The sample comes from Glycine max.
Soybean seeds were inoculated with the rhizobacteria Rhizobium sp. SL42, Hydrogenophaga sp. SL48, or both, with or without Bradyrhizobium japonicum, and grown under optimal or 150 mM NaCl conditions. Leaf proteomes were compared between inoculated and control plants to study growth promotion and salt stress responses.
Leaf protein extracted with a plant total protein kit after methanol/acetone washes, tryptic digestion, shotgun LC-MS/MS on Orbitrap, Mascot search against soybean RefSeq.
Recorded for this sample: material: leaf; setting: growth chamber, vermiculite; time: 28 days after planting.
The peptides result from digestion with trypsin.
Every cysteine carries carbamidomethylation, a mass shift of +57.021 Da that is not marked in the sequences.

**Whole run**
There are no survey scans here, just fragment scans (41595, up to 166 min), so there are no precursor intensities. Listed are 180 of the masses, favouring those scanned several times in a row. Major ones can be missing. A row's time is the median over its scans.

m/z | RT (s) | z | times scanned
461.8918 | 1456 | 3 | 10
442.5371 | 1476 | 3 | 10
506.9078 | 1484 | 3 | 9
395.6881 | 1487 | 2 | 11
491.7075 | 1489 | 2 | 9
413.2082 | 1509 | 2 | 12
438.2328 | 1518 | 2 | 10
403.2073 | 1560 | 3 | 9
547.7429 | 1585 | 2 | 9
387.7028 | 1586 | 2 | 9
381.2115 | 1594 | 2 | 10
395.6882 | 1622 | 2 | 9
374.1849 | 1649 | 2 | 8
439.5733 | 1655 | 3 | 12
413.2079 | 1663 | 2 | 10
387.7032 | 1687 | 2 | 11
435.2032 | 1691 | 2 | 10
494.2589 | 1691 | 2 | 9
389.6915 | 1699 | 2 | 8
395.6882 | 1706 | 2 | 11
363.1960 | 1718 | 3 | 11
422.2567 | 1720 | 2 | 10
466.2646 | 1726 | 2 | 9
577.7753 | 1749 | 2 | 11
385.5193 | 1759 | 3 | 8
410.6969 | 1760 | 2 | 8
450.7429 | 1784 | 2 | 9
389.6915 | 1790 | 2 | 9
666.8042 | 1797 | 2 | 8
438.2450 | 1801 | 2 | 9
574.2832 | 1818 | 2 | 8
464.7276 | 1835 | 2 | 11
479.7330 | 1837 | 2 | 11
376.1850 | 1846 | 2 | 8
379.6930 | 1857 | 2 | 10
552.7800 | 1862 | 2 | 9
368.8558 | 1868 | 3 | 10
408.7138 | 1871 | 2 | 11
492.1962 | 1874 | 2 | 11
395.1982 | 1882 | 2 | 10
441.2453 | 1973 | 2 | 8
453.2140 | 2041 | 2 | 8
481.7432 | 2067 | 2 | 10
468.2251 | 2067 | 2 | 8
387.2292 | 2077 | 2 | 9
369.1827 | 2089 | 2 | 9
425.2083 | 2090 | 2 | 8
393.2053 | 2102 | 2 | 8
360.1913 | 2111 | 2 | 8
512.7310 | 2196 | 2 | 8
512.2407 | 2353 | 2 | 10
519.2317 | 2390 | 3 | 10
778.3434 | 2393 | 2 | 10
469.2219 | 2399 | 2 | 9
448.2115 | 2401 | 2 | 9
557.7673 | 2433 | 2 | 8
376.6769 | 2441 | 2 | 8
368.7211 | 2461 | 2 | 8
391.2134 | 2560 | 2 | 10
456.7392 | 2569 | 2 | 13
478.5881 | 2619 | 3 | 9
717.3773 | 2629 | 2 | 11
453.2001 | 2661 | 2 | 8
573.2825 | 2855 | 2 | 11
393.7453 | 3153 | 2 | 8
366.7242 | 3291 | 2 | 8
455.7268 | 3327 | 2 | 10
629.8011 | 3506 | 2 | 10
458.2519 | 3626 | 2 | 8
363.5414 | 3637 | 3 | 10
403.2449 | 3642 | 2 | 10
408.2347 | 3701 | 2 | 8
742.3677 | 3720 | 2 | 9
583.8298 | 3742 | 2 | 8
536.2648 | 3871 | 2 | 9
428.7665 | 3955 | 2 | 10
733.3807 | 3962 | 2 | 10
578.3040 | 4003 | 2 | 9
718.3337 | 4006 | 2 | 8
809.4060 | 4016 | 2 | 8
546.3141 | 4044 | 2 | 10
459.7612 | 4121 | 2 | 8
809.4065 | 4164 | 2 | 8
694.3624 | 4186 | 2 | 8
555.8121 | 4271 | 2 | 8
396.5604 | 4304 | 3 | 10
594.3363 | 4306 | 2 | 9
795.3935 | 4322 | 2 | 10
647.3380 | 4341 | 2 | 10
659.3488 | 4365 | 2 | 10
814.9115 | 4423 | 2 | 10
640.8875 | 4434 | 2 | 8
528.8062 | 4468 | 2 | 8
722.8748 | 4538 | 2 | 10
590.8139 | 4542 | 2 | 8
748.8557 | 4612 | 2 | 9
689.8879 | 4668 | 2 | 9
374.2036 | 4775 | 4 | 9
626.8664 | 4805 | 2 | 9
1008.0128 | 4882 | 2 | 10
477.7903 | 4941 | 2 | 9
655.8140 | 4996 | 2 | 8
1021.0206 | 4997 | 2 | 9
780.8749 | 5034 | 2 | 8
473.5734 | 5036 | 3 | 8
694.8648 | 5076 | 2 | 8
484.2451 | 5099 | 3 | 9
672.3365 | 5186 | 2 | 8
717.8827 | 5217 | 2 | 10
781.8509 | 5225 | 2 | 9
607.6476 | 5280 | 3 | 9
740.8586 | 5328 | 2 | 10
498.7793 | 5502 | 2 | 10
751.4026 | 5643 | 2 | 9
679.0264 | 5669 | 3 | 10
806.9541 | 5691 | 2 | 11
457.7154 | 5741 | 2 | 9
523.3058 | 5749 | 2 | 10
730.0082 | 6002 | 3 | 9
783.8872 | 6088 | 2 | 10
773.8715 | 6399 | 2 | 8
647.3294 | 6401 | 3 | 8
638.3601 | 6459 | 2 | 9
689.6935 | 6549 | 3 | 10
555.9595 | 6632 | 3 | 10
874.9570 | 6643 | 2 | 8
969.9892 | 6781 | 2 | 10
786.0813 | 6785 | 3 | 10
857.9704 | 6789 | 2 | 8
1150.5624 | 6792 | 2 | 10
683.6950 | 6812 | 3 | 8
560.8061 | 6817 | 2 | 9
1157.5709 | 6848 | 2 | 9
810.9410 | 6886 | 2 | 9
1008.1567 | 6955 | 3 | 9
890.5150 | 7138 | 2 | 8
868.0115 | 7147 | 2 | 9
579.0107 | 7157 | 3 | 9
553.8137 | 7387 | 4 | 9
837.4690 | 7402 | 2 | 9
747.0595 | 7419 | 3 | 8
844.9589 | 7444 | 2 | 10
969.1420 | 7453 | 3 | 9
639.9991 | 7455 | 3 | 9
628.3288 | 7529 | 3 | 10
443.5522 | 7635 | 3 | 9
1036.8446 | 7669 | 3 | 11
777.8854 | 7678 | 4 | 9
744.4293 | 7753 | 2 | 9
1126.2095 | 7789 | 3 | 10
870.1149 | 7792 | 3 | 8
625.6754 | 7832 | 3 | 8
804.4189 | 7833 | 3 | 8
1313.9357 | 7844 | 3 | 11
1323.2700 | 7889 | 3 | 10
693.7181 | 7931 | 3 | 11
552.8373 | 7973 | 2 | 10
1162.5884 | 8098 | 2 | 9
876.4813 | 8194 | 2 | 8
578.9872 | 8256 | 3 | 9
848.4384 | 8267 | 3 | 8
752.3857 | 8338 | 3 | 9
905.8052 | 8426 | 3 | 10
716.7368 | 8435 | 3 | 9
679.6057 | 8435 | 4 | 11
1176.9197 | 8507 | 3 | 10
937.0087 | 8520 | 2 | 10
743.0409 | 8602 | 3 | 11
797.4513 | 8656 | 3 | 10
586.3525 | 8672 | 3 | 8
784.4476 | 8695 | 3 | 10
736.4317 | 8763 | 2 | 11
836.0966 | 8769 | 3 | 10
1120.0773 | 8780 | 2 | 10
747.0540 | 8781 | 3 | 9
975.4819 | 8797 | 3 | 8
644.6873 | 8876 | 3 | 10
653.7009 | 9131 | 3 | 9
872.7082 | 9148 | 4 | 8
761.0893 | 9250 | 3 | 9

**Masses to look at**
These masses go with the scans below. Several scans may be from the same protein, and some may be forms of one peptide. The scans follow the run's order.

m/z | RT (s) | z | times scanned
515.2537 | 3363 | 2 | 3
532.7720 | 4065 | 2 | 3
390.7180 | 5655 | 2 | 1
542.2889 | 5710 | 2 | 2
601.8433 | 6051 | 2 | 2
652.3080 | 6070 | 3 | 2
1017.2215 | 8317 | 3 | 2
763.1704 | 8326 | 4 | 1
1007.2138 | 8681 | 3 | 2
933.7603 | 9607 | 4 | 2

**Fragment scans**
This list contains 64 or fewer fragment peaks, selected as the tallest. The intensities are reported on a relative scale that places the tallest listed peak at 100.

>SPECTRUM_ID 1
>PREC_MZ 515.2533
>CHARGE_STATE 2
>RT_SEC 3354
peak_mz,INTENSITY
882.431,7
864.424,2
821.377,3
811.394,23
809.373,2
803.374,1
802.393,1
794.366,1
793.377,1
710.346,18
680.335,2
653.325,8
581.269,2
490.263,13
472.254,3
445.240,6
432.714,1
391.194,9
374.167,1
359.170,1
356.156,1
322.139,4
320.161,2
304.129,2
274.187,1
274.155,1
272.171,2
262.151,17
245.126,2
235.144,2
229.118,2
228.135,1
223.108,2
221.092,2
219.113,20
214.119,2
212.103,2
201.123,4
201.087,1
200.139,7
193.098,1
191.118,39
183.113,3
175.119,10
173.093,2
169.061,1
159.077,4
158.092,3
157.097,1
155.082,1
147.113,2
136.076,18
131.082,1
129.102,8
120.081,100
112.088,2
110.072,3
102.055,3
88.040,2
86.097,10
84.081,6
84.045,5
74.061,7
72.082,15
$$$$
Peptide: FATGYVESR
Confidence: high
From: Dirigent protein (DIR22, I1J7J5)
Interpreted peaks:
immonium V	72.082
immonium T	74.061
immonium E-H2O	84.045
immonium E	102.055
immonium R-NH3	112.088
immonium F	120.081
int(TG-CO)	131.082
immonium Y	136.076
int(AT-H2O)	155.082
y1-NH3	158.092
int(TG)	159.077
int(AT)	173.093
y1	175.119
a2	191.118
int(GY-CO)	193.098
int(VE-CO)	201.123
b2	219.113
int(GY)	221.092
int(VE)	229.118
y2-NH3	245.126
y2	262.151
int(TGY-H2O)	304.129
b3	320.161
int(TGY)	322.139
b4-H2O	359.170
y3-NH3	374.167
y3	391.194
y8-H2O++	432.714
y4-H2O	472.254
y4	490.263
y5	653.325
y6	710.346
y7-H2O	793.377
y7-NH3	794.366
y7	811.394
y8-H2O	864.424
y8	882.431

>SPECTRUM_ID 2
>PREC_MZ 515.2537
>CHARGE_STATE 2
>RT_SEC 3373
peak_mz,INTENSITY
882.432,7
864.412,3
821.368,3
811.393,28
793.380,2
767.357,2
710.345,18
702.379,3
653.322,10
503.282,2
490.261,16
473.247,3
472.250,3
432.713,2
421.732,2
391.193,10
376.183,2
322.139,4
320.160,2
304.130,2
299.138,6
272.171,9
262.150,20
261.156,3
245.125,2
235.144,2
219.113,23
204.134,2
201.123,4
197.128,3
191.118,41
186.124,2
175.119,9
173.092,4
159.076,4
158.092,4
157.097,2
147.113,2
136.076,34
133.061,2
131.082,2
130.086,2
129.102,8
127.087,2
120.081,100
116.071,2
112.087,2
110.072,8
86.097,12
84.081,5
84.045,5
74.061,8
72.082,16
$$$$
The same precursor as scan 1 and at about the same time. Recurring here: scan 1's y1, y2, y3, y4, y5, y6, y7 and y8.
Peptide: FATGYVESR
Confidence: high
From: Dirigent protein (DIR22, I1J7J5)
Interpreted peaks:
immonium V	72.082
immonium T	74.061
immonium E-H2O	84.045
immonium R-NH3	112.087
immonium F	120.081
int(TG-CO)	131.082
immonium Y	136.076
y1-NH3	158.092
int(TG)	159.076
int(AT)	173.092
y1	175.119
a2	191.118
b2	219.113
y2-NH3	245.125
y2	262.150
int(TGY-H2O)	304.130
b3	320.160
int(TGY)	322.139
y3	391.193
y8-H2O++	432.713
y4-H2O	472.250
y4	490.261
y5	653.322
y6	710.345
y7-H2O	793.380
y7	811.393
y8-H2O	864.412
y8	882.432

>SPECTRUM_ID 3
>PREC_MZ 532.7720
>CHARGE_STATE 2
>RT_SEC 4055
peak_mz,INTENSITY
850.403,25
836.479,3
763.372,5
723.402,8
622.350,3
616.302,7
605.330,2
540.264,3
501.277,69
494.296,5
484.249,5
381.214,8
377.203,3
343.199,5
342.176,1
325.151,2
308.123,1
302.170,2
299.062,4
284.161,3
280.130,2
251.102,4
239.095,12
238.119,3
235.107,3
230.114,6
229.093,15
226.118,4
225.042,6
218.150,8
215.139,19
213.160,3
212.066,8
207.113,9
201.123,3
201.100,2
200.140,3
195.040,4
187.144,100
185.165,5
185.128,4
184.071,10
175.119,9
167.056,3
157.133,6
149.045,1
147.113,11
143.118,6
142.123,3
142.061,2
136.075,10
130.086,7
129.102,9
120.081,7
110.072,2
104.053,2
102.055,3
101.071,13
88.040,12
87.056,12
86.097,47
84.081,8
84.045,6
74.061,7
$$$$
Peptide: TLSFDPQTR
Confidence: high
From: Dirigent protein (DIR22, I1J7J5)
Interpreted peaks:
a1	74.061
immonium Q-NH3	84.045
immonium L/I	86.097
immonium D	88.040
immonium Q	101.071
immonium F	120.081
y1	175.119
a2	187.144
int(LS)	201.123
int(SF-CO)	207.113
b2	215.139
int(PQ)	226.118
int(QT)	230.114
int(SF)	235.107
b3-H2O	284.161
b3	302.170
y4-NH3	484.249
y4	501.277
y5	616.302
y6	763.372
y7	850.403
Likely co-fragmented peptide: NNLTQLYAK, 2+, precursor 532.79. Ions: y1 147.113, y2 218.150, b2 229.093, b3 342.176, y3 381.214, y4 494.296, y5 622.350, y6 723.402

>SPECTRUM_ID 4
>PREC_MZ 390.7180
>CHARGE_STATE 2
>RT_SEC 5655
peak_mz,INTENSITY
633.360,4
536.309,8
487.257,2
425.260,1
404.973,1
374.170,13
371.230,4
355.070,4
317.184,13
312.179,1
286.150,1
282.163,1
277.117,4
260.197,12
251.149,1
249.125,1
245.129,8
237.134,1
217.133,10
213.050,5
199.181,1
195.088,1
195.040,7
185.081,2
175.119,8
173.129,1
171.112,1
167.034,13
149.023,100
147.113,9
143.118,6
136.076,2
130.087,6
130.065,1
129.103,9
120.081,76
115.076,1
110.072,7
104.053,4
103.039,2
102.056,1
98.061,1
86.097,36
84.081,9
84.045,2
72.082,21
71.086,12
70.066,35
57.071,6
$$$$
Peptide: no confident match

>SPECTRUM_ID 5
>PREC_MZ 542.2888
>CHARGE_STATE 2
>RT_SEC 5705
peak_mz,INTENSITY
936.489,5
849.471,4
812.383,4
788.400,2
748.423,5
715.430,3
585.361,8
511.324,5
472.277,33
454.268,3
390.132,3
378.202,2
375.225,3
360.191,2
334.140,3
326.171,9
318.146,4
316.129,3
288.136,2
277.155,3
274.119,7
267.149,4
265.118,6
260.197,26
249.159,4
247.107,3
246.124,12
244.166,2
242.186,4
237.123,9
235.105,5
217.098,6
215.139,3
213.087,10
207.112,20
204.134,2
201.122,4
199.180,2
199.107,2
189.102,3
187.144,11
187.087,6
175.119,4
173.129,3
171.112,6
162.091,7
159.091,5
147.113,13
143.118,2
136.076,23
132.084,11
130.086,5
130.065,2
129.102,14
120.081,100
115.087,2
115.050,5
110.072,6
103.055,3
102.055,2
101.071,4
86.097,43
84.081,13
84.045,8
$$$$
Peptide: FSTYLPDLK
Confidence: low
Could also be: FSTYLPDIK (low)
The I/L forms fit the peaks equally well.
From: RNA helicase (LOC100808957, I1JUD5)
Interpreted peaks, assuming the first:
immonium K-NH3	84.081
immonium L/I	86.097
immonium F	120.081
y1-H2O	129.102
y1-NH3	130.086
immonium Y	136.076
y1	147.113
a2	207.112
int(PD)	213.087
b2-H2O	217.098
b2	235.105
int(TY-CO)	237.123
y2-H2O	242.186
int(TY-H2O)	247.107
int(YL-CO)	249.159
y2	260.197
int(TY)	265.118
int(YL)	277.155
b3-H2O	318.146
int(LPD)	326.171
int(TYL-H2O)	360.191
y3	375.225
int(TYL)	378.202
y4-H2O	454.268
y4	472.277
y5	585.361
y6	748.423
y7	849.471

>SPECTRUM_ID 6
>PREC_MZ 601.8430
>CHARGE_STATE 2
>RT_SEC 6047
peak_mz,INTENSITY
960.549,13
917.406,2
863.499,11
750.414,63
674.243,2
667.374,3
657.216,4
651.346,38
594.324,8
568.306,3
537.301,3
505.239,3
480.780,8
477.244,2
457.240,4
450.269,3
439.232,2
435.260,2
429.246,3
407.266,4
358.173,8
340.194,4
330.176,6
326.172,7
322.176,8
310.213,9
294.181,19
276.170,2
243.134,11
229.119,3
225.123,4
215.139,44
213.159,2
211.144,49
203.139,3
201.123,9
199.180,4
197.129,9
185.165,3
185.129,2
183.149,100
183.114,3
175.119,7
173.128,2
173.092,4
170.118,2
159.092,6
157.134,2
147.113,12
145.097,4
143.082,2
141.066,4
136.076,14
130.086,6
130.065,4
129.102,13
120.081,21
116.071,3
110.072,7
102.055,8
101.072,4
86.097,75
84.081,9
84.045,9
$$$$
Peptide: ELPIVGGSGVFK
Confidence: high
From: Dirigent protein (DIR22, I1J7J5)
Interpreted peaks:
immonium E-H2O	84.045
immonium K-NH3	84.081
immonium L/I	86.097
a1	102.055
immonium F	120.081
y1-H2O	129.102
y1-NH3	130.086
y1	147.113
int(LP-CO)	183.149
int(IV-CO)	185.165
int(LP)	211.144
int(IV)	213.159
a2	215.139
b2-H2O	225.123
b2	243.134
y2-H2O	276.170
y2	294.181
int(PIV)	310.213
b3-H2O	322.176
b4-H2O	435.260
y4	450.269
y10++	480.780
y5	537.301
y6	594.324
y7	651.346
y8	750.414
y9	863.499
y10	960.549

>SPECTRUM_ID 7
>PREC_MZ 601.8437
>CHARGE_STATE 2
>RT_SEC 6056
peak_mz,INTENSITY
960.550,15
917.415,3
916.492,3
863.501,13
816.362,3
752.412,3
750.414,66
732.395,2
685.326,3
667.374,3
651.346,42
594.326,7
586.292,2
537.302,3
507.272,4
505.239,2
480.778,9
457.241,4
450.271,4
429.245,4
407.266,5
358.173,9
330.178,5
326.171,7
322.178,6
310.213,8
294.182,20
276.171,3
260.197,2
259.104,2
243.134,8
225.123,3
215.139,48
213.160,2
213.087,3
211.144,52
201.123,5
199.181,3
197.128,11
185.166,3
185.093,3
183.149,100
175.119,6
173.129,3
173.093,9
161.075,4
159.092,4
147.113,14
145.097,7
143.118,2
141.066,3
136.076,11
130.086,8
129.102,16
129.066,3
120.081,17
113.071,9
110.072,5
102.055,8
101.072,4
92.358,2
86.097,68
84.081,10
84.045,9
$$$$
The same precursor as scan 6 and at about the same time. Recurring here: that scan's y4, y5, y6, y7, y8, y9, y10 and y10++.
Peptide: ELPIVGGSGVFK
Confidence: high
From: Dirigent protein (DIR22, I1J7J5)
Interpreted peaks:
immonium E-H2O	84.045
immonium K-NH3	84.081
immonium L/I	86.097
a1	102.055
immonium F	120.081
y1-H2O	129.102
y1-NH3	130.086
y1	147.113
int(LP-CO)	183.149
int(IV-CO)	185.166
int(LP)	211.144
int(IV)	213.160
a2	215.139
b2-H2O	225.123
b2	243.134
int(GGSG)	259.104
y2-H2O	276.171
y2	294.182
int(PIV)	310.213
b3-H2O	322.178
y4	450.271
y10++	480.778
y5	537.302
y6	594.326
y7	651.346
y8	750.414
y9	863.501
y10	960.550

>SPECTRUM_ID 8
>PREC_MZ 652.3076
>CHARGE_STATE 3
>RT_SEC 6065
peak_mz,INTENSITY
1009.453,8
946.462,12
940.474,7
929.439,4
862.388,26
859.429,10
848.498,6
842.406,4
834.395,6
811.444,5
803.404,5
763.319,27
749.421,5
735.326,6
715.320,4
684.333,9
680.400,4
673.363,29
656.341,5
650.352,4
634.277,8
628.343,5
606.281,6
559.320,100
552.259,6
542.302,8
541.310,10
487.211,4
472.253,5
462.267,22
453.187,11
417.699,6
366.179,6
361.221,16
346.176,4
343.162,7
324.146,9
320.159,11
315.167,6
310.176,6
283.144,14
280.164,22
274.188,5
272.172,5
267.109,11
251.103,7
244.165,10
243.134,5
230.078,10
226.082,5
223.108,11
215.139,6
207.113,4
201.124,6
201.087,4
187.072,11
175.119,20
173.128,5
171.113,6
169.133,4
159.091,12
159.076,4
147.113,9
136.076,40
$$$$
Peptide: FYWHEVFSGENPTSVR
Confidence: high
From: Dirigent protein (DIR22, I1J7J5)
Interpreted peaks:
immonium Y	136.076
int(GE-CO)	159.076
immonium W	159.091
y1	175.119
int(GE)	187.072
int(HE)	267.109
y2	274.188
y5++	280.164
a2	283.144
int(WH)	324.146
y3	361.221
int(HEV)	366.179
int(WHE)	453.187
y4	462.267
int(YWH)	487.211
y5-H2O	541.310
int(WHEV)	552.259
y5	559.320
a4	606.281
b4	634.277
y6-NH3	656.341
y6	673.363
a5	735.326
b5	763.319
a6	834.395
y8-NH3	842.406
y8	859.429
b6	862.388
y9-NH3	929.439
y9	946.462
b7	1009.453

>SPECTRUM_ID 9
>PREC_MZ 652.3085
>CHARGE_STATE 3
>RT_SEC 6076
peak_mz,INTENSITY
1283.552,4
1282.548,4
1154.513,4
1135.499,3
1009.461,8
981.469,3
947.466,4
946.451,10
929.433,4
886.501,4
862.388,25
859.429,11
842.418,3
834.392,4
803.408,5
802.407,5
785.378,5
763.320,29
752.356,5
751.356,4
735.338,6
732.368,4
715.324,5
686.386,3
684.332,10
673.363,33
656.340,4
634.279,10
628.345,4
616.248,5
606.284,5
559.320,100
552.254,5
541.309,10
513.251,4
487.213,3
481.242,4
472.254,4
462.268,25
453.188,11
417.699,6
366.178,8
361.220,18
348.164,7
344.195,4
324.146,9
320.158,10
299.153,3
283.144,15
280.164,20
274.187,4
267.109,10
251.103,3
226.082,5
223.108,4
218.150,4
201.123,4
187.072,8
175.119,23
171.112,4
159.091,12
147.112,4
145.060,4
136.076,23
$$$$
Same precursor as scan 8 and at about the same time. Recurring here: that scan's y2, y3, y4, y5, y5++, y6, y8 and y9.
Peptide: FYWHEVFSGENPTSVR
Confidence: high
From: Dirigent protein (DIR22, I1J7J5)
Interpreted peaks:
immonium Y	136.076
int(SG)	145.060
immonium W	159.091
y1	175.119
int(GE)	187.072
int(HE)	267.109
y2	274.187
y5++	280.164
a2	283.144
int(WH)	324.146
y3-NH3	344.195
int(HEV-H2O)	348.164
y3	361.220
int(HEV)	366.178
int(WHE)	453.188
y4	462.268
int(YWH)	487.213
y5-H2O	541.309
int(WHEV)	552.254
y5	559.320
a4	606.284
int(YWHE)	616.248
b4	634.279
y6-NH3	656.340
y6	673.363
b5	763.320
y7-NH3	785.378
y7	802.407
a6	834.392
y8	859.429
b6	862.388
y9-NH3	929.433
y9	946.451
a7	981.469
b7	1009.461
b9-H2O	1135.499
b10	1282.548
b10 iso1	1283.552

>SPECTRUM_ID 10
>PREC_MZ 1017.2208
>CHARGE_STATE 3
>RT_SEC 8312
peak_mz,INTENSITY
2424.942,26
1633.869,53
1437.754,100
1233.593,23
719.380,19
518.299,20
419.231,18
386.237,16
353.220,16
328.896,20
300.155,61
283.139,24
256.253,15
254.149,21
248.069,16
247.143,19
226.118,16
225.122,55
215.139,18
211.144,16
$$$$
Peptide: TAVFVLSTLQQIDPVPGQVSALVLCHTR
Confidence: low
From: RNA helicase (LOC100808957, I1JUD5), if the peptide is right
Interpreted peaks:
int(TL)	215.139
int(VF)	247.143
b3-H2O	254.149
int(PGQ)	283.139
b4	419.231
b5	518.299
y13++	719.380
y13	1437.754
y15	1633.869

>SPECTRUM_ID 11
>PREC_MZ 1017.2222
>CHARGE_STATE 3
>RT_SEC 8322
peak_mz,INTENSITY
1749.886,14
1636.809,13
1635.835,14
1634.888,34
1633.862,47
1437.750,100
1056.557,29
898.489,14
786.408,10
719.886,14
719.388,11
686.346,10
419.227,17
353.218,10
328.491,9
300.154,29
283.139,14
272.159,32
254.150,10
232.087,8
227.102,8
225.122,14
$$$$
Peptide: TAVFVLSTLQQIDPVPGQVSALVLCHTR
Confidence: fairly high
From: RNA helicase (LOC100808957, I1JUD5)
Interpreted peaks:
b3-H2O	254.150
b3	272.159
int(PGQ)	283.139
b4	419.227
y5	686.346
y13++	719.388
y13++ iso1	719.886
y7	898.489
y9	1056.557
y13	1437.750
y15	1633.862

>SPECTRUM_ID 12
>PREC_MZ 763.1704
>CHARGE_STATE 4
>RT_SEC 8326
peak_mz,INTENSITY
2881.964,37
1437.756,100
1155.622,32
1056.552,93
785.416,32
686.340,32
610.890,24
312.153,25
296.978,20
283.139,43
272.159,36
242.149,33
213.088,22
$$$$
The same neutral mass as scan 11, in a different charge state and at about the same time. Recurring here: that scan's b3, y5, y9 and y13.
Peptide: TAVFVLSTLQQIDPVPGQVSALVLCHTR
Confidence: low
From: RNA helicase (LOC100808957, I1JUD5), if the peptide is right
Interpreted peaks:
int(DP)	213.088
int(LQ)	242.149
b3	272.159
int(PGQ)	283.139
int(DPV)	312.153
y5	686.340
y6	785.416
y9	1056.552
y10	1155.622
y13	1437.756

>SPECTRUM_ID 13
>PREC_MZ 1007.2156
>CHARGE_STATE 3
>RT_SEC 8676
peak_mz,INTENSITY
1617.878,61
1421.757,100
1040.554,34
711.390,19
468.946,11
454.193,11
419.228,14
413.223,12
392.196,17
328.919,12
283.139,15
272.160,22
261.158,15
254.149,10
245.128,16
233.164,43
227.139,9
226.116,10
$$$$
Peptide: TAVFVLSTLQQVDPVPGQVAALVLCHTR
Confidence: low
From: a variant or close relative of RNA helicase (LOC100808957, I1JUD5), if the peptide is right
Interpreted peaks:
b3-H2O	254.149
b3	272.160
int(PGQ)	283.139
y3	413.223
b4	419.228
y13++	711.390
y9	1040.554
y13	1421.757
y15	1617.878

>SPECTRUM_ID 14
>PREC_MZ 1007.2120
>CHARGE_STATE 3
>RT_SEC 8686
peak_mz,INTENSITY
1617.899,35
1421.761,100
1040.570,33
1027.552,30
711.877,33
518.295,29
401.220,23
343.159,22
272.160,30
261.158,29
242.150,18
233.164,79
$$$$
Peptide: TAVFVLSTLQQVDPVPGQVAALVLCHTR
Confidence: low
From: a variant or close relative of RNA helicase (LOC100808957, I1JUD5), if the peptide is right
Interpreted peaks:
int(LQ)	242.150
b3	272.160
int(QVD)	343.159
b4-H2O	401.220
b5	518.295
y9	1040.570
y13	1421.761
y15	1617.899

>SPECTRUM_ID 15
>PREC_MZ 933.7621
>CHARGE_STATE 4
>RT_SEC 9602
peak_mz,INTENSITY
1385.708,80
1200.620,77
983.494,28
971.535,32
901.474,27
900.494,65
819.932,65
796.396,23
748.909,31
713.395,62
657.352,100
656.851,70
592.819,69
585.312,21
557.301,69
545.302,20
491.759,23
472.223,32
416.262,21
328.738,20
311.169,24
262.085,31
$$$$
Peptide: M(+15.99)NPIISAASVIAAGLAVGLASIGPGVGQGTAAGQAVEGIAR
Confidence: fairly high
Interpreted peaks:
b2	262.085
int(GPGV)	311.169
y4	416.262
b4	472.223
y5	545.302
b5	585.312
b8-H2O	796.396
y18++	819.932
y9	900.494
y10	971.535
b10-NH3	983.494
y13	1200.620
y15	1385.708

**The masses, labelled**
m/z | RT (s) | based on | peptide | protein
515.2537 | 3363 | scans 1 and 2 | FATGYVESR | DIR22
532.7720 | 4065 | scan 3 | TLSFDPQTR | DIR22
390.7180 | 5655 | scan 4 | unknown | -
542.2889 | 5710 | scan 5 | FSTYLPDLK (I or L uncertain) | RNA helicase (I1JUD5)
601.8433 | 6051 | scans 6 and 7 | ELPIVGGSGVFK | DIR22
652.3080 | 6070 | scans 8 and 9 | FYWHEVFSGENPTSVR | DIR22
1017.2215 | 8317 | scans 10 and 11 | TAVFVLSTLQQIDPVPGQVSALVLCHTR | RNA helicase (I1JUD5)
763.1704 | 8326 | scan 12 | TAVFVLSTLQQIDPVPGQVSALVLCHTR (uncertain) | RNA helicase (I1JUD5), if the peptide is right
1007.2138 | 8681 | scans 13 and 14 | TAVFVLSTLQQVDPVPGQVAALVLCHTR (uncertain) | a variant or close relative of RNA helicase (I1JUD5), if the peptide is right
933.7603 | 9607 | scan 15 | M(+15.99)NPIISAASVIAAGLAVGLASIGPGVGQGTAAGQAVEGIAR | -

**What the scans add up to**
- Scans 1, 2, 3, 6, 7, 8 and 9: 4 peptides of Dirigent protein (DIR22, I1J7J5). These scans cover residues 48-63 and 147-176 of its 188 residues.
- Scans 5 and 11: 2 peptides of RNA helicase (LOC100808957, I1JUD5). These scans cover residues 97-124 and 137-145 of its 427 residues. Scans 10, 12, 13 and 14 may belong here too.